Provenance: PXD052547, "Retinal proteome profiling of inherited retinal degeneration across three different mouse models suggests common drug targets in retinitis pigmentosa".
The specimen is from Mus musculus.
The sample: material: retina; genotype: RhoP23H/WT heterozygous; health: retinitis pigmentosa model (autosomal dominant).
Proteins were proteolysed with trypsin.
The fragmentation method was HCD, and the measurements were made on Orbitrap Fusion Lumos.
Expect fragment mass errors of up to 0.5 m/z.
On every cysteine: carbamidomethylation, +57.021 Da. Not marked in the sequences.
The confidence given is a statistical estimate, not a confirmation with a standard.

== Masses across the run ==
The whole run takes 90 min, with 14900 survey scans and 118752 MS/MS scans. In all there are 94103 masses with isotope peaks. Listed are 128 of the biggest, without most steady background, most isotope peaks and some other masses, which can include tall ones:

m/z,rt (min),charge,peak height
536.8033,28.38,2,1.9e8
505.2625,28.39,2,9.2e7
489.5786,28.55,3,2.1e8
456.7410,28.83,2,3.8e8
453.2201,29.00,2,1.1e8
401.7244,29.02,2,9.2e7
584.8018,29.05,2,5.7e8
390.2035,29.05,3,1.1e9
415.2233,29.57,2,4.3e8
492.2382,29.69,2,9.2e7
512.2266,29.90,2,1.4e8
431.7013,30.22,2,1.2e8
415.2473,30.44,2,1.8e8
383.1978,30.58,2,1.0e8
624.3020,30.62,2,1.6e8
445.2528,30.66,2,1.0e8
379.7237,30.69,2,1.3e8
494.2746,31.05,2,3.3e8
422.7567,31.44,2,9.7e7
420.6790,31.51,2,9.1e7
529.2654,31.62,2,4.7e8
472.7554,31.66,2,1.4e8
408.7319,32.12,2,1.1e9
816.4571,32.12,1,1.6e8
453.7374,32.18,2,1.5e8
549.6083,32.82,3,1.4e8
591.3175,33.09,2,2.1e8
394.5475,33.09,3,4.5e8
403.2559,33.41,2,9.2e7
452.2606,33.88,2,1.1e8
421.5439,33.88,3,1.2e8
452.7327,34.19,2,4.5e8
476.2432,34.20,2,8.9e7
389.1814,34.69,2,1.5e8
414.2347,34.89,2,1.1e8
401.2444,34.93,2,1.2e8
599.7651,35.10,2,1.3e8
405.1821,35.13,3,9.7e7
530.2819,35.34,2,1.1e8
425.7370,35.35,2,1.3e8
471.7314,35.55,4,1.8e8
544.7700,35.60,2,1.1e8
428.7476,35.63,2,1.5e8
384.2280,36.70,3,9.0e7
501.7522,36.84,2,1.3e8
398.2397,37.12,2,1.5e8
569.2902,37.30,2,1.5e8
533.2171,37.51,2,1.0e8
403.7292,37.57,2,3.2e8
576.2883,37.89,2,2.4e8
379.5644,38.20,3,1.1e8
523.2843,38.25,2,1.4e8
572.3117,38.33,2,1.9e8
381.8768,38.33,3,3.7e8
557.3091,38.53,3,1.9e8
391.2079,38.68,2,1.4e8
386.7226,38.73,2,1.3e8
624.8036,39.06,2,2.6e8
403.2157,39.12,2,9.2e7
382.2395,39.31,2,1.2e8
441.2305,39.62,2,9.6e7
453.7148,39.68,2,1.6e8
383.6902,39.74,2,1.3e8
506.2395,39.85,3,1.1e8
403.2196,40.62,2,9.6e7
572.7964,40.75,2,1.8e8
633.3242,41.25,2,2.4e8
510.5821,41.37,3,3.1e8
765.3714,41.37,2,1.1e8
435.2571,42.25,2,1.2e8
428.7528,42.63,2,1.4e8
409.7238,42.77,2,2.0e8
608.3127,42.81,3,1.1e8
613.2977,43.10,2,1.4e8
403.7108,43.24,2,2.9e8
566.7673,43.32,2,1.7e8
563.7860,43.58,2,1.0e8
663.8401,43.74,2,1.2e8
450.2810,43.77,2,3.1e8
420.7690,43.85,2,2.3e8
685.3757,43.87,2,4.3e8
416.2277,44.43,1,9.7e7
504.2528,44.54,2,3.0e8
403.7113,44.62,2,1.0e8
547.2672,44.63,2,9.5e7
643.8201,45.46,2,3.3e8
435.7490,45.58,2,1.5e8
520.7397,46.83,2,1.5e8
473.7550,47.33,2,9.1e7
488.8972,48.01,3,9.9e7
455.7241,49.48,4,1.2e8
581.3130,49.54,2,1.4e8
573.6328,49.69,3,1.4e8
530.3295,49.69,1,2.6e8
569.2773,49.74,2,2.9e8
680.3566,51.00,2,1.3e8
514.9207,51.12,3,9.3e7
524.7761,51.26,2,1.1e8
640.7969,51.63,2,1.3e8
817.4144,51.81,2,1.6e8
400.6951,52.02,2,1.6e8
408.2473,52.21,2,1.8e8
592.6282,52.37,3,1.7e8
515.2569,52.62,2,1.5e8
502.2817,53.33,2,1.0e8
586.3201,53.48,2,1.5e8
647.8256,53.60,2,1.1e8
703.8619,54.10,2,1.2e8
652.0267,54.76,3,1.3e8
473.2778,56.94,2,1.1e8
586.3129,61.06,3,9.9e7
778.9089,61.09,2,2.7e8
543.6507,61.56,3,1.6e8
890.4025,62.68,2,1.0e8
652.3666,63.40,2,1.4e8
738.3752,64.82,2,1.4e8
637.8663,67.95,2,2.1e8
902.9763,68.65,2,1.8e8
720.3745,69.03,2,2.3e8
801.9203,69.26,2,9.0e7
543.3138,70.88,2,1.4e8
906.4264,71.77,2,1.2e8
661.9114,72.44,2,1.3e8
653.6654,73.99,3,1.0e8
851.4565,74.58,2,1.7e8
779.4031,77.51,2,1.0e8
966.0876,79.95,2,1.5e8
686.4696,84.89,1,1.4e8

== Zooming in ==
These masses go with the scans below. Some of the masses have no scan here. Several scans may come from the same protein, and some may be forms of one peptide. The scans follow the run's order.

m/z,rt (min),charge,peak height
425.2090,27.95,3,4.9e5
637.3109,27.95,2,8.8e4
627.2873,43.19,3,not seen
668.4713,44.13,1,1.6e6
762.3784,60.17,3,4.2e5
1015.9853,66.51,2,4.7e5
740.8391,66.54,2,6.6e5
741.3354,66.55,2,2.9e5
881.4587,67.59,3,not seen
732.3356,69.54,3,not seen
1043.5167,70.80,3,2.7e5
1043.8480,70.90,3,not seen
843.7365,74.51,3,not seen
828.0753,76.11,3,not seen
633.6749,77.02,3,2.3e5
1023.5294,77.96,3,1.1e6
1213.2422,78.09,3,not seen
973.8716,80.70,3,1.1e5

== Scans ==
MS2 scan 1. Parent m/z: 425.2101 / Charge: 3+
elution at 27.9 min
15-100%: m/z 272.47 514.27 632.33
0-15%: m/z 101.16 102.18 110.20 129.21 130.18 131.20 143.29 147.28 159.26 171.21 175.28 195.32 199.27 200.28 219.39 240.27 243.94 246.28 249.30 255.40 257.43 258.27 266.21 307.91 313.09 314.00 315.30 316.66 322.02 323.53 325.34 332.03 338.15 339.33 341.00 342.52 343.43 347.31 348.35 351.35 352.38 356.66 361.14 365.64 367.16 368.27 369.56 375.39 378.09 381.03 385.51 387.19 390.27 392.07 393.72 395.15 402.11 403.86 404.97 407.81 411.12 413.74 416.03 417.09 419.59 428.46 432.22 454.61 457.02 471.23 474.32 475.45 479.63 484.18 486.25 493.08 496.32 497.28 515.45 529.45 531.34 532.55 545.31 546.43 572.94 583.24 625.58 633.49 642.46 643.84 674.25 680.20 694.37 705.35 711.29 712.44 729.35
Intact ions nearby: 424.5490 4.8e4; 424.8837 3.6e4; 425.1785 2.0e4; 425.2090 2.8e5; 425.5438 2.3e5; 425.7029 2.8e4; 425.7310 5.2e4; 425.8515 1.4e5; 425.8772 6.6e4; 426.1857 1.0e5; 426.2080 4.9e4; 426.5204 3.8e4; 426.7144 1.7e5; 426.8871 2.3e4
Suggested sequence: KAGQEQSASDPR
Assignment confidence: near certain, 99%
Source protein: DmX-like protein 2 (Dmxl2, Q8BPN8)
Peak assignments: b3²⁺ 129.21 | y1 175.28 | b2 200.28 | b3 257.43 | y2 272.47 | b7-H2O²⁺ or b7-NH3²⁺ 356.66 | b4 385.51 | prec-H2O³⁺ 419.59 | y4 474.32 | y4+i 475.45 | b5 514.27 | b5+i 515.45 | y5 545.31 | y5+i 546.43 | y6 632.33 | y6+i 633.49 | b6 642.46

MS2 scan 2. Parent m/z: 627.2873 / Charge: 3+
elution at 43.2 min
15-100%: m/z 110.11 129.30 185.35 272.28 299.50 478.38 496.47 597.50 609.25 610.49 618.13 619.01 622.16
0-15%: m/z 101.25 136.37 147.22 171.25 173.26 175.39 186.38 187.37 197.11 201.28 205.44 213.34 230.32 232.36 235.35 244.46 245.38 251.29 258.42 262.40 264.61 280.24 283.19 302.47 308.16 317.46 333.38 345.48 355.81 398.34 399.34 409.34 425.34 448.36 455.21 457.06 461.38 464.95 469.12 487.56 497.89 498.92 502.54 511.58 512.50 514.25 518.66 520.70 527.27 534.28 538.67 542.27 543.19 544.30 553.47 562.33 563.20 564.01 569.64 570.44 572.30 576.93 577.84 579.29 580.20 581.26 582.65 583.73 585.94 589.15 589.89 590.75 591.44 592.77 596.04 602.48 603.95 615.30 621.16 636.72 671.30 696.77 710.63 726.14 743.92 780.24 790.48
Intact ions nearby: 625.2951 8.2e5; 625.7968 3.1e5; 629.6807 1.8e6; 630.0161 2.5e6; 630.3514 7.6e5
Suggested sequence: DGEADHTLEDSITSHPR
Assignment confidence: near certain, 99%
Source protein: Type II inositol 3,4-bisphosphate 4-phosphatase (Inpp4b, Q6P1Y8)
Peak assignments: imm(H) 110.11 | b2 173.26 | y1 175.39 | y2 272.28 | b3 302.47 | y3 409.34 | y8²⁺ 457.06 | y4-H2O 478.38 | y4 496.47 | y14³⁺ 527.27 | b10²⁺ 542.27 | b11-H2O²⁺ 576.93 | y5 597.50 | y6 710.63

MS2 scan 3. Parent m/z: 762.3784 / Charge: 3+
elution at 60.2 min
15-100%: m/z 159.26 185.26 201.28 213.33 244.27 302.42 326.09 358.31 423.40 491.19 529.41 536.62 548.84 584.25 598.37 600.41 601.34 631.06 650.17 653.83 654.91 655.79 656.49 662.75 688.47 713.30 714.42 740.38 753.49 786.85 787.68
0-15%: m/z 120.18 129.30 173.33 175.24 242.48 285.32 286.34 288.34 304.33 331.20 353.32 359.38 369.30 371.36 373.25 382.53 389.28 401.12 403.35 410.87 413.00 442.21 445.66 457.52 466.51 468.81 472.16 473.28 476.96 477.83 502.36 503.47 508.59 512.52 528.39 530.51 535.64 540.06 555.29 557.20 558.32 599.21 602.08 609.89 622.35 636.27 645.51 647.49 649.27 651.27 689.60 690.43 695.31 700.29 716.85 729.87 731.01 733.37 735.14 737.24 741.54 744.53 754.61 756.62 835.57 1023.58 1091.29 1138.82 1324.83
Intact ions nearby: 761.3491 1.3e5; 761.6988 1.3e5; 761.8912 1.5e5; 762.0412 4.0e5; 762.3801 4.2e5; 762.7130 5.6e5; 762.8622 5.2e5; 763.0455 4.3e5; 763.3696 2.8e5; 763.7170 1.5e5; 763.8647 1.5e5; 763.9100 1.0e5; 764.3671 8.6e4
Suggested sequence: REHIN(+0.98)LGCDVDFDIAGPSIR
Assignment confidence: very likely, 85%
Source protein: Non-selective voltage-gated ion channel VDAC1 (Vdac1, Q60932)
Peak assignments: imm(F) 120.18 | a1 129.30 | y1 175.24 | b2 286.34 | y2 288.34 | y3-NH3 358.31 | y3-NH3+i 359.38 | b3 423.40 | y4 472.16 | y5 529.41 | y5+i 530.51 | b9²⁺ 548.84 | b10²⁺ 598.37 | y6 600.41 | y6+i 601.34 | y7 713.30 | y7+i 714.42 | prec-H2O³⁺ 756.62 | b13²⁺ 786.85

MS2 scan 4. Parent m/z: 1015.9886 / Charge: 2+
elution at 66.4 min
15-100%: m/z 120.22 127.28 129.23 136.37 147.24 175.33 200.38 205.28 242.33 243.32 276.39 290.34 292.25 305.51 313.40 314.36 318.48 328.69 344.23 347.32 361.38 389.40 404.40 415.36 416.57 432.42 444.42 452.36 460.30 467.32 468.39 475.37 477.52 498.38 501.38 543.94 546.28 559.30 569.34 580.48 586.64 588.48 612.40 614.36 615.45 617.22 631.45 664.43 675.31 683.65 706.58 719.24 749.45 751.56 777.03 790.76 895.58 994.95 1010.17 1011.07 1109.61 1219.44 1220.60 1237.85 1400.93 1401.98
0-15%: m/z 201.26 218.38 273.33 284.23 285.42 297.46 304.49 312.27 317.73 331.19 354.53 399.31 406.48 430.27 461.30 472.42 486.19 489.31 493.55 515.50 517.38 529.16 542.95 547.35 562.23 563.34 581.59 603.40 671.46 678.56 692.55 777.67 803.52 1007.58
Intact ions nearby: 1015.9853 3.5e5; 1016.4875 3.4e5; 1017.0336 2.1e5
Suggested sequence: FGIAAK(+43.01)YQVDPDACFSAK
Assignment confidence: very likely, 90%
Source protein: Non-selective voltage-gated ion channel VDAC1 (Vdac1, Q60932)
Peak assignments: y1-H2O 129.23 | imm(Y) 136.37 | y1 147.24 | y2-H2O 200.38 | b2 205.28 | y2 218.38 | a3 290.34 | y3 305.51 | b3 318.48 | a4 361.38 | b4 389.40 | a5 432.42 | y4 452.36 | b5 460.30 | b5+i 461.30 | y5 612.40 | b6-NH3 614.36 | b6-NH3+i 615.45 | b6 631.45 | y6 683.65 | b7-NH3 or y13-H2O²⁺ 777.67 | b14²⁺ 790.76 | y8 895.58 | y10 1109.61 | y11 1237.85 | y12 1400.93 | y12+i 1401.98

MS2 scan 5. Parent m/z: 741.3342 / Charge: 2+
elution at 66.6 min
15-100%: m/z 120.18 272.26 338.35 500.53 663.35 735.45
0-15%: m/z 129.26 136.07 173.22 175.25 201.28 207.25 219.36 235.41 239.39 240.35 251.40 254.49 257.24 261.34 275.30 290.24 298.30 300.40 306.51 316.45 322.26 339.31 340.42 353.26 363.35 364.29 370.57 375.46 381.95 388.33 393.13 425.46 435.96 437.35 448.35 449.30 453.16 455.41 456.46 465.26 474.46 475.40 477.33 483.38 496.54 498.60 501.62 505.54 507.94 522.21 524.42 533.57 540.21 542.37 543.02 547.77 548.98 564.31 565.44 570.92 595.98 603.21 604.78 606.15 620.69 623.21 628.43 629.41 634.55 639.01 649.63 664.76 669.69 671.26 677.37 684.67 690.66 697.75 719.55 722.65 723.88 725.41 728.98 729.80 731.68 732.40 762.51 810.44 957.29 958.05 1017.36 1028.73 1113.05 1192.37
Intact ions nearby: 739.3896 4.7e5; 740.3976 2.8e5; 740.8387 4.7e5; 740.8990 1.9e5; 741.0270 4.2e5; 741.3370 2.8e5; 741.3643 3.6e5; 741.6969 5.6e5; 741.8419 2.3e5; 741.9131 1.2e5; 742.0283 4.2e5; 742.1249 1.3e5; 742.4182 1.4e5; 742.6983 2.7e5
Suggested sequence: MSAYAFFVQTCR with an M+1 precursor
Assignment confidence: very likely, 90%
Source protein: High mobility group protein B3 (Hmgb3, O54879)
Peak assignments: imm(F) 120.18 | imm(Y) 136.07 | y1 175.25 | b2-H2O 201.28 | b3-H2O 272.26 | b3 290.24 | b4 453.16 | b5 524.42 | y4 564.31 | y4+i 565.44 | y5 663.35 | prec-H2O²⁺ 731.68 | y6 810.44

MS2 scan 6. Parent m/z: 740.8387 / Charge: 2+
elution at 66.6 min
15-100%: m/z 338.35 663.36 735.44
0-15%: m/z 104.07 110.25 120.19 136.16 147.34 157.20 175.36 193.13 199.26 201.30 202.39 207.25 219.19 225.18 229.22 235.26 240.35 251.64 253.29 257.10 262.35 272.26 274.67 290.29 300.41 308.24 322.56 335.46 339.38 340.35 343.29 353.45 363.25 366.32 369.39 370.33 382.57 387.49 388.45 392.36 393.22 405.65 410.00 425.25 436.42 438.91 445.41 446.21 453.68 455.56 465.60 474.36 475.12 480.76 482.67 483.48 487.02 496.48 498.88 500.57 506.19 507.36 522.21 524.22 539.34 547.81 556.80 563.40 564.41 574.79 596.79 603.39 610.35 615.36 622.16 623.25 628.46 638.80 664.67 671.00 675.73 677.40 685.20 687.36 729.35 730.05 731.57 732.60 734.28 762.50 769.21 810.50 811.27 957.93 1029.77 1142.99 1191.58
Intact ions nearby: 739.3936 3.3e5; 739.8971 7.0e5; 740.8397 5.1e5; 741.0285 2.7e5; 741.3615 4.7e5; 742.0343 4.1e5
Suggested sequence: MSAYAFFVQTCR
Assignment confidence: near certain, 99%
Source protein: High mobility group protein B3 (Hmgb3, O54879)
Peak assignments: imm(F) 120.19 | imm(Y) 136.16 | y1-H2O 157.20 | y1 175.36 | b2 219.19 | b3-H2O 272.26 | b3 290.29 | y3 436.42 | y4 564.41 | y5 663.36 | y6 810.50

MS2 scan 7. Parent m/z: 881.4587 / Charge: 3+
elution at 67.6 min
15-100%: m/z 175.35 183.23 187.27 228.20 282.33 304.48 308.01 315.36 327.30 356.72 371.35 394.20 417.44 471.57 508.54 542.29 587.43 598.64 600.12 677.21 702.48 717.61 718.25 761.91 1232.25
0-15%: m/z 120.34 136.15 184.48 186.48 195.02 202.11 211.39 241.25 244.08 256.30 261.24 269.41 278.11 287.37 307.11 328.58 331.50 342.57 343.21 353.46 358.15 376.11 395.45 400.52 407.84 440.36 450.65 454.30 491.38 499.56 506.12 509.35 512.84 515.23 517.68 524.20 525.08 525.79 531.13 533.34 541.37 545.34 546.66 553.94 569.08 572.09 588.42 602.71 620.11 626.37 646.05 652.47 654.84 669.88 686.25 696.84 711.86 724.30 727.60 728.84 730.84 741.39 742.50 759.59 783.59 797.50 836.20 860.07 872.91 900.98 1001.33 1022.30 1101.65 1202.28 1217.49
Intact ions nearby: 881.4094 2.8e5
Suggested sequence: VDKGVVPLAGTDGETTTQGLDGLLER with an M+1 precursor
Assignment confidence: very likely, 85%
Source protein: Fructose-bisphosphate aldolase C (Aldoc, P05063)
Peak assignments: y1 175.35 | a2 187.27 | y2 304.48 | a3 315.36 | y3 417.44 | b5 499.56 | y5 587.43 | y5+i 588.42 | b6 598.64 | y6 702.48 | y10 1101.65

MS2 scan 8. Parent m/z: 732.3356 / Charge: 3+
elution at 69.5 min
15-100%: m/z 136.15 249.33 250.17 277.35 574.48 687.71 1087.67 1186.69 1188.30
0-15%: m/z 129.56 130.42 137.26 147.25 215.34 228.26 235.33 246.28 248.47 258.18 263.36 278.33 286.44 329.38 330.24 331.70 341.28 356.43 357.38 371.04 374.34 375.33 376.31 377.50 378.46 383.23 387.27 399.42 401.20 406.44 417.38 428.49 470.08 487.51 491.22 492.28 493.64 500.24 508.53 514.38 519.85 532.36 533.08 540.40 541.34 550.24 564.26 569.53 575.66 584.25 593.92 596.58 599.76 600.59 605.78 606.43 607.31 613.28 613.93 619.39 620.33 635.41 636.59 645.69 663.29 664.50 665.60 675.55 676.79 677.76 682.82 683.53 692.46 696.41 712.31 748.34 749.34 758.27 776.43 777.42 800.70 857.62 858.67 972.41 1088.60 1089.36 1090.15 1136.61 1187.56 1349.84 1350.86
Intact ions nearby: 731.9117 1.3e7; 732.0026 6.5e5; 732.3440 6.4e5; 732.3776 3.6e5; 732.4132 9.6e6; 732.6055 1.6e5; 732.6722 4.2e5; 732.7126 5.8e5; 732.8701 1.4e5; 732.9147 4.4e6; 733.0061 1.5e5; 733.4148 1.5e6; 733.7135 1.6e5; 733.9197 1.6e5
Suggested sequence: none found

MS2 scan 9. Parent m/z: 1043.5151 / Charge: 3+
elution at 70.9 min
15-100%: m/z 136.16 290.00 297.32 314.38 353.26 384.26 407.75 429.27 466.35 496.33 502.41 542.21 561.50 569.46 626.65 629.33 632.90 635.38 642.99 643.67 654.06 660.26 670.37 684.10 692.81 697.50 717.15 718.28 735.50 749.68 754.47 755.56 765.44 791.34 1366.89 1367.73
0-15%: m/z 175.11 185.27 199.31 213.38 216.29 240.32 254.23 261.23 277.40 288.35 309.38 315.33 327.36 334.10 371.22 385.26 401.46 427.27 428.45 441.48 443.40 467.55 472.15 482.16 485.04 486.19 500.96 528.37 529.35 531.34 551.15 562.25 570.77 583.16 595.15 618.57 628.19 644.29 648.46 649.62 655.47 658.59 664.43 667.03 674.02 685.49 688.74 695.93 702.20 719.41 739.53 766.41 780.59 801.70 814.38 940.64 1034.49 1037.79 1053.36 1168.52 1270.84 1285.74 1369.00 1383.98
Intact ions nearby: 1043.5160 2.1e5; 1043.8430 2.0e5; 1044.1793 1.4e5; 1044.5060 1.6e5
Suggested sequence: MDHFEGPPPNYVNTYPTDLSVGAGPAILR
Assignment confidence: near certain, 99%
Source protein: DmX-like protein 2 (Dmxl2, Q8BPN8)
Peak assignments: imm(Y) 136.16 | y1 175.11 | y2 288.35 | b3 or y3-NH3 384.26 | y3 401.46 | b7²⁺ 407.75 | b4 531.34 | y5 569.46 | y6 626.65 | b5 660.26 | y14²⁺ 684.10 | y7 697.50 | y8 754.47 | y8+i 755.56 | y15²⁺ 765.44 | b7 814.38 | y10 940.64 | prec-H2O³⁺ 1037.79 | y12 1168.52 | y14 1366.89 | y14+i 1367.73

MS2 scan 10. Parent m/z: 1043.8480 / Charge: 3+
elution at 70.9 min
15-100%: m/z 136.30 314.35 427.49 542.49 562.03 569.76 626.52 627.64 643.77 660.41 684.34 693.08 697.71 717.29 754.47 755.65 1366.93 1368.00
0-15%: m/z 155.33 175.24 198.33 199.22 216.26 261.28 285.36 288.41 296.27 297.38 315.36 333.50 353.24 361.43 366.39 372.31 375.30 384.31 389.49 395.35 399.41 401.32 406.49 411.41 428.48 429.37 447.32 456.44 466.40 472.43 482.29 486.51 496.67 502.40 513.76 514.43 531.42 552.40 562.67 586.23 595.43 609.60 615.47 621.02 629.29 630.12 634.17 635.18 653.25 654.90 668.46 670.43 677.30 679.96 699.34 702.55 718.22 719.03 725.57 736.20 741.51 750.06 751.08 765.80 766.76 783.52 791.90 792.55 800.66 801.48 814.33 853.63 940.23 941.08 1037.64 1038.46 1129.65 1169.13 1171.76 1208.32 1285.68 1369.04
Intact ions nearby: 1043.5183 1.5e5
Suggested sequence: MDHFEGPPPNYVNTYPTDLSVGAGPAILR with an M+1 precursor
Assignment confidence: very likely, 85%
Source protein: DmX-like protein 2 (Dmxl2, Q8BPN8)
Peak assignments: imm(Y) 136.30 | y1 175.24 | y5²⁺ 285.36 | y2 288.41 | b3 384.31 | y3 401.32 | y9²⁺ 427.49 | b8²⁺ 456.44 | y4 472.43 | b4 531.42 | b10²⁺ 562.03 | y5 569.76 | y6 626.52 | y6+i 627.64 | b11²⁺ 643.77 | b5 660.41 | y14²⁺ 684.34 | b12²⁺ 693.08 | y7 697.71 | b6-H2O 699.34 | b6 717.29 | b6+i 718.22 | b13²⁺ 750.06 | y8 754.47 | y8+i 755.65 | y15²⁺ 765.80 | b14²⁺ 800.66 | b7 814.33 | y9 853.63 | b20-H2O²⁺ 1129.65 | b11 1285.68 | y14 1366.93 | y14+i 1368.00

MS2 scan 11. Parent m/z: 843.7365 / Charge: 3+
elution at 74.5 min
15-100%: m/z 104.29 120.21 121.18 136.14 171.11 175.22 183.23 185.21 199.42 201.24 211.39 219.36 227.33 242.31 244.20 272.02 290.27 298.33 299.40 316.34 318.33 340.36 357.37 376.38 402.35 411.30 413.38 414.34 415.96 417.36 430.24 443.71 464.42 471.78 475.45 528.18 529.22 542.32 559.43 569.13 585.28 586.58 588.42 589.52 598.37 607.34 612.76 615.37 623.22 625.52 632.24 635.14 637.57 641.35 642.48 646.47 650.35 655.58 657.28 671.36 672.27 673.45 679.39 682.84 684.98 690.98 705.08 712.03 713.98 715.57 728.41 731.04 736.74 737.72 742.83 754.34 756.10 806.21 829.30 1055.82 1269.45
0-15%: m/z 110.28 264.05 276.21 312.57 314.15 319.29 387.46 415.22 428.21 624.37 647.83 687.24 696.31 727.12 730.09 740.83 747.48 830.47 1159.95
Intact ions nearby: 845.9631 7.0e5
Suggested sequence: LPEADDIQYPSMLLLTADHDDR with an M+1 precursor
Assignment confidence: likely, 80%
Could also be: LPEADDIQ(+0.98)YPSMLLLTADHDDR [long shot, 5%]
Source protein: Prolyl endopeptidase (Prep, Q9QUR6)
Peak assignments (top candidate): imm(H) 110.28 | imm(Y) 136.14 | y1 175.22 | a2 183.23 | y2 290.27 | b4 411.30 | y8²⁺ 471.78 | y4 542.32 | b11²⁺ 615.37 | b6 641.35 | b6+i 642.48 | y11²⁺ 650.35 | y5 657.28 | y6 728.41 | b13²⁺ 737.72 | y13²⁺ 742.83 | b7 754.34 | y7 829.30 | y7+i 830.47

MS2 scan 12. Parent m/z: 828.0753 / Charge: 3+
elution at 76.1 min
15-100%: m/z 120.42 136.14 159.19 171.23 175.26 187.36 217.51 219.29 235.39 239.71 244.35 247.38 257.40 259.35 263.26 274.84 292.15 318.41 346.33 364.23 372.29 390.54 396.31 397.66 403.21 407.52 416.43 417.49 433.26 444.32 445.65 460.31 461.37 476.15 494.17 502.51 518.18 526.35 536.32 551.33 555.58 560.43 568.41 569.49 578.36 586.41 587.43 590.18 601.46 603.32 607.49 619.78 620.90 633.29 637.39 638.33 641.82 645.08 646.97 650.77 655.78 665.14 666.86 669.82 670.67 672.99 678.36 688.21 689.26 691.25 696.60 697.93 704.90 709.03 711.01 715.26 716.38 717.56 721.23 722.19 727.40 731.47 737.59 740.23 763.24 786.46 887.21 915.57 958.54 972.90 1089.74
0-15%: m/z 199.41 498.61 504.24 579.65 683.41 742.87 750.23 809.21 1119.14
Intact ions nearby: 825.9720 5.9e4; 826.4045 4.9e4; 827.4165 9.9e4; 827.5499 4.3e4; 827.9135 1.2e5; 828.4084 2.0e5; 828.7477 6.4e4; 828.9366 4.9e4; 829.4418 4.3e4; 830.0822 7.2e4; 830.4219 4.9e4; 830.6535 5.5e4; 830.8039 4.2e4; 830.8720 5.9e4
Suggested sequence: ELHNIYGFYQQMATAEGLIQR
Assignment confidence: near certain, 99%
Source protein: Neutral alpha-glucosidase C (Ganc, Q8BVW0)
Peak assignments: imm(Y) 136.14 | y1 175.26 | y3 416.43 | y5-NH3 or b9²⁺ 569.49 | y5 586.41 | y5+i 587.43 | b5 607.49 | b12²⁺ 763.24 | y7 786.46 | y10 1089.74

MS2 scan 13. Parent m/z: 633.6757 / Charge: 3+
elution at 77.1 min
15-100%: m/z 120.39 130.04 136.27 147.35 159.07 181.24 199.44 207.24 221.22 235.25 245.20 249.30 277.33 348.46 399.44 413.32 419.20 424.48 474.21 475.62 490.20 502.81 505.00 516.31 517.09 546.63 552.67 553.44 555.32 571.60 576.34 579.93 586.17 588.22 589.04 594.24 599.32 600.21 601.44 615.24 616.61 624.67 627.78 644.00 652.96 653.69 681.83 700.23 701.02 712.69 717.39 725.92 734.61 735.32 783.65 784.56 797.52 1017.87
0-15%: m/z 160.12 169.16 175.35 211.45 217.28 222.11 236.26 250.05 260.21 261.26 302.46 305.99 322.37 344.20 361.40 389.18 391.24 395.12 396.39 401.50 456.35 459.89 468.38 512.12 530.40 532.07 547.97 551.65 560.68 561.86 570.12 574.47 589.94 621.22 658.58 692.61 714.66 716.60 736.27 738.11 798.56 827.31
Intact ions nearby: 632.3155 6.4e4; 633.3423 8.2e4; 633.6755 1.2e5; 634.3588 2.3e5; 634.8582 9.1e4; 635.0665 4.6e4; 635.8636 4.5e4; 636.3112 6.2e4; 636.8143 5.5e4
Suggested sequence: EDWYEQLHPLILTLK with an M+1 precursor
Assignment confidence: near certain, 99%
Source protein: Type II inositol 3,4-bisphosphate 4-phosphatase (Inpp4b, Q6P1Y8)
Peak assignments: imm(Y) 136.27 | imm(W) 159.07 | b2 245.20 | y2 260.21 | y3 361.40 | y7²⁺ 399.44 | y4-H2O 456.35 | y4 474.21 | y10²⁺ 588.22 | b4 594.24 | y11²⁺ 652.96 | b11²⁺ 712.69 | y12²⁺ 734.61 | y7 797.52 | y7+i 798.56

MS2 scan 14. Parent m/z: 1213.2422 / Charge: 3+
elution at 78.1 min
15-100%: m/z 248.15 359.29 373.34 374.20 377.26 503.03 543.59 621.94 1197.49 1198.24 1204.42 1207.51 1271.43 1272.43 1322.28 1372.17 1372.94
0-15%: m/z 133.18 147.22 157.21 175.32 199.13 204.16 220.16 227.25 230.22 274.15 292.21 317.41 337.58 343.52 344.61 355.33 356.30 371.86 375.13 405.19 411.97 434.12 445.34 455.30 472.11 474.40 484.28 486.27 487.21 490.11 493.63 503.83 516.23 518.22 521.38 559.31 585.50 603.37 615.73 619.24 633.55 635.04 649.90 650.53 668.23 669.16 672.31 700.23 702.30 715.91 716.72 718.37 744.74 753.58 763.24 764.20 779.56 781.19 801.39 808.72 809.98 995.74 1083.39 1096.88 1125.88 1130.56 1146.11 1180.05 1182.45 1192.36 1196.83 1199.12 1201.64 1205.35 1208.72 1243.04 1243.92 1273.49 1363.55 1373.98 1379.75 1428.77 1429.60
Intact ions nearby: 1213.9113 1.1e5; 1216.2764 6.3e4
Suggested sequence: CSEGSFLLTTFPRPVTVEPMDQLDDEEGLPEK with an M+1 precursor
Assignment confidence: likely, 70%
Could also be: CSEGSFLLTTFPRPVTVEPMDQ(+0.98)LDDEEGLPEK [long shot, 20%]
Source protein: Non-POU domain-containing octamer-binding protein (Nono, Q99K48)
Peak assignments (top candidate): a1 133.18 | y1 147.22 | a2 220.16 | b2-H2O 230.22 | b2 248.15 | y3-H2O 355.33 | b3-H2O 359.29 | y3 373.34 | y3+i 374.20 | b3 377.26 | b4 434.12 | y4 486.27 | y4+i 487.21 | b5 521.38 | y5 543.59 | b6 668.23 | b6+i 669.16 | y6 672.31 | b7-H2O 763.24 | b7 781.19 | y7 801.39 | b9 995.74 | y21²⁺ 1197.49 | y22²⁺ 1271.43 | y24²⁺ 1372.17 | y25²⁺ 1428.77

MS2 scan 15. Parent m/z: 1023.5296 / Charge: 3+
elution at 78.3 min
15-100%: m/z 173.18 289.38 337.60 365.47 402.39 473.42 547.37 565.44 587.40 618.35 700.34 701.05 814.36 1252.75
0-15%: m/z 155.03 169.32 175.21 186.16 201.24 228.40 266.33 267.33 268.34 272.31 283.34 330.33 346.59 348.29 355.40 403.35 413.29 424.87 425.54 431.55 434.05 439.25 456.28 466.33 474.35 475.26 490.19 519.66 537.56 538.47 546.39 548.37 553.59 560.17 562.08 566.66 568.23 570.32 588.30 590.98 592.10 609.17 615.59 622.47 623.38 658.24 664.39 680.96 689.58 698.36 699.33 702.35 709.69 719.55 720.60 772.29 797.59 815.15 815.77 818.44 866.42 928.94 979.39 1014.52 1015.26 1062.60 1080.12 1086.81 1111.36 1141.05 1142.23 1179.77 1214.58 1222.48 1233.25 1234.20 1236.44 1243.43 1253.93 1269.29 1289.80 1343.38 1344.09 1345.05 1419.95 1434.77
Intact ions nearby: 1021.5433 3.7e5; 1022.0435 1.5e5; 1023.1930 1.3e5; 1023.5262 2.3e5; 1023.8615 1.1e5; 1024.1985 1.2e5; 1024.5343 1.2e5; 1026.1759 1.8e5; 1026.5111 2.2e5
Suggested sequence: TVPPAVPGVTFLSGGQSEEEASLNLNAINR with an M+1 precursor
Assignment confidence: likely, 70%
Could also be: TVPPAVPGVTFLSGGQ(+0.98)SEEEASLNLNAINR [long shot, 15%]
Source protein: Fructose-bisphosphate aldolase C (Aldoc, P05063)
Peak assignments (top candidate): a2 173.18 | y1 175.21 | b2 201.24 | y2 289.38 | y3 402.39 | y3+i 403.35 | b5 466.33 | y4 473.42 | b6-H2O 547.37 | b6-H2O+i 548.37 | b6 565.44 | y5 587.40 | y5+i 588.30 | y6 700.34 | b8 719.55 | b8+i 720.60 | y7 814.36 | b9 818.44 | y9 1014.52 | b12 1179.77 | y11 1214.58

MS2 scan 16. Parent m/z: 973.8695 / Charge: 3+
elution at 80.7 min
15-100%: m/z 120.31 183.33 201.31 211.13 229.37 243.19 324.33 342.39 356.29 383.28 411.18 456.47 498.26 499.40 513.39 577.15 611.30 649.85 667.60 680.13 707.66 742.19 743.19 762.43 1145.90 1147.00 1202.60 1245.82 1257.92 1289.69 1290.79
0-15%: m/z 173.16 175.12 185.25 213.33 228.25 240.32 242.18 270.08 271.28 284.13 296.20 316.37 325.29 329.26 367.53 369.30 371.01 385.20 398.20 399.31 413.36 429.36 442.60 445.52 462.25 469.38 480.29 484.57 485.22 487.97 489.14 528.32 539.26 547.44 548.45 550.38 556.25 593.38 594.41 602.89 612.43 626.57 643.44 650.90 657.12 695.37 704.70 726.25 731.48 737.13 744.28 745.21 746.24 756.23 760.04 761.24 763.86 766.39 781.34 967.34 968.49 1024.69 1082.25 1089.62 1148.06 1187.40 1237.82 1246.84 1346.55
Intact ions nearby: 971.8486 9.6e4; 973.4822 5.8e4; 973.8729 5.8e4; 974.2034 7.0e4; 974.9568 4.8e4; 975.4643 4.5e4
Suggested sequence: EVLSSINQLQPLIATHADLLLTSASQ(+0.98)R
Assignment confidence: long shot, 30%
Could also be: EVLSSINQLQPLIATHADLLLTSASQR with an M+1 precursor [long shot, 30%]; EVLSSIN(+0.98)QLQPLIATHADLLLTSASQR [long shot, 15%]; EVLSSINQLQ(+0.98)PLIATHADLLLTSASQR [long shot, 10%]
Source protein: Type II inositol 3,4-bisphosphate 4-phosphatase (Inpp4b, Q6P1Y8)
Peak assignments (top candidate): y1 175.12 | a2 201.31 | b2-H2O 211.13 | b2 229.37 | b3-H2O 324.33 | b4-H2O 411.18 | b4 429.36 | y4 462.25 | b5-H2O 498.26 | b6-H2O 611.30 | y13²⁺ 707.66 | y14²⁺ or b7 743.19 | y21²⁺ 1145.90 | y22²⁺ 1202.60 | y23²⁺ 1245.82 | y24²⁺ 1289.69 | y25²⁺ 1346.55

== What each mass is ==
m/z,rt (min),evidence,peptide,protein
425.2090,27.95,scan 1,KAGQEQSASDPR,Dmxl2
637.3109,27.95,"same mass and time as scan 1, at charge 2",KAGQEQSASDPR,Dmxl2
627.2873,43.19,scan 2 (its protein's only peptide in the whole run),DGEADHTLEDSITSHPR,Inpp4b (rests on one peptide)
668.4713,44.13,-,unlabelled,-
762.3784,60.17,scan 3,REHIN(+0.98)LGCDVDFDIAGPSIR,Vdac1
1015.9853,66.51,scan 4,FGIAAK(+43.01)YQVDPDACFSAK,Vdac1
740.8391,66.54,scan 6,MSAYAFFVQTCR,Hmgb3
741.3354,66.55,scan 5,MSAYAFFVQTCR with an M+1 precursor,Hmgb3
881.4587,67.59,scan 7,VDKGVVPLAGTDGETTTQGLDGLLER with an M+1 precursor,Aldoc
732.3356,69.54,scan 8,unlabelled,-
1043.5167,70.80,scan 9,MDHFEGPPPNYVNTYPTDLSVGAGPAILR,Dmxl2
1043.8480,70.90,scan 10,MDHFEGPPPNYVNTYPTDLSVGAGPAILR with an M+1 precursor,Dmxl2
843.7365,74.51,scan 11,LPEADDIQYPSMLLLTADHDDR with an M+1 precursor (uncertain),Prep
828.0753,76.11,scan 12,ELHNIYGFYQQMATAEGLIQR,Ganc
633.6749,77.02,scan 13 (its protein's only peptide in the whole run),EDWYEQLHPLILTLK with an M+1 precursor,Inpp4b (rests on one peptide)
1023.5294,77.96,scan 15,TVPPAVPGVTFLSGGQSEEEASLNLNAINR with an M+1 precursor (modification uncertain),Aldoc
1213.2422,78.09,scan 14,CSEGSFLLTTFPRPVTVEPMDQLDDEEGLPEK with an M+1 precursor (modification uncertain),Nono
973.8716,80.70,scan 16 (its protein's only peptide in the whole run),EVLSSINQLQPLIATHADLLLTSASQ(+0.98)R (modification uncertain),Inpp4b (rests on one peptide)

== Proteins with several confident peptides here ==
- Scans 1, 9 and 10: 2 peptides of DmX-like protein 2 (Dmxl2, Q8BPN8). These scans cover residues 2002-2013 and 2557-2585 of its 3032 residues.
- Scans 2, 13 and 16: 3 peptides of Type II inositol 3,4-bisphosphate 4-phosphatase (Inpp4b, Q6P1Y8). These scans cover residues 395-421 and 543-574 of its 924 residues.
- Scans 3 and 4: 2 peptides of Non-selective voltage-gated ion channel VDAC1 (Vdac1, Q60932). These scans cover residues 133-152 and 232-249 of its 296 residues.
- Scans 7 and 15: 2 peptides of Fructose-bisphosphate aldolase C (Aldoc, P05063). These scans cover residues 109-134 and 260-289 of its 363 residues.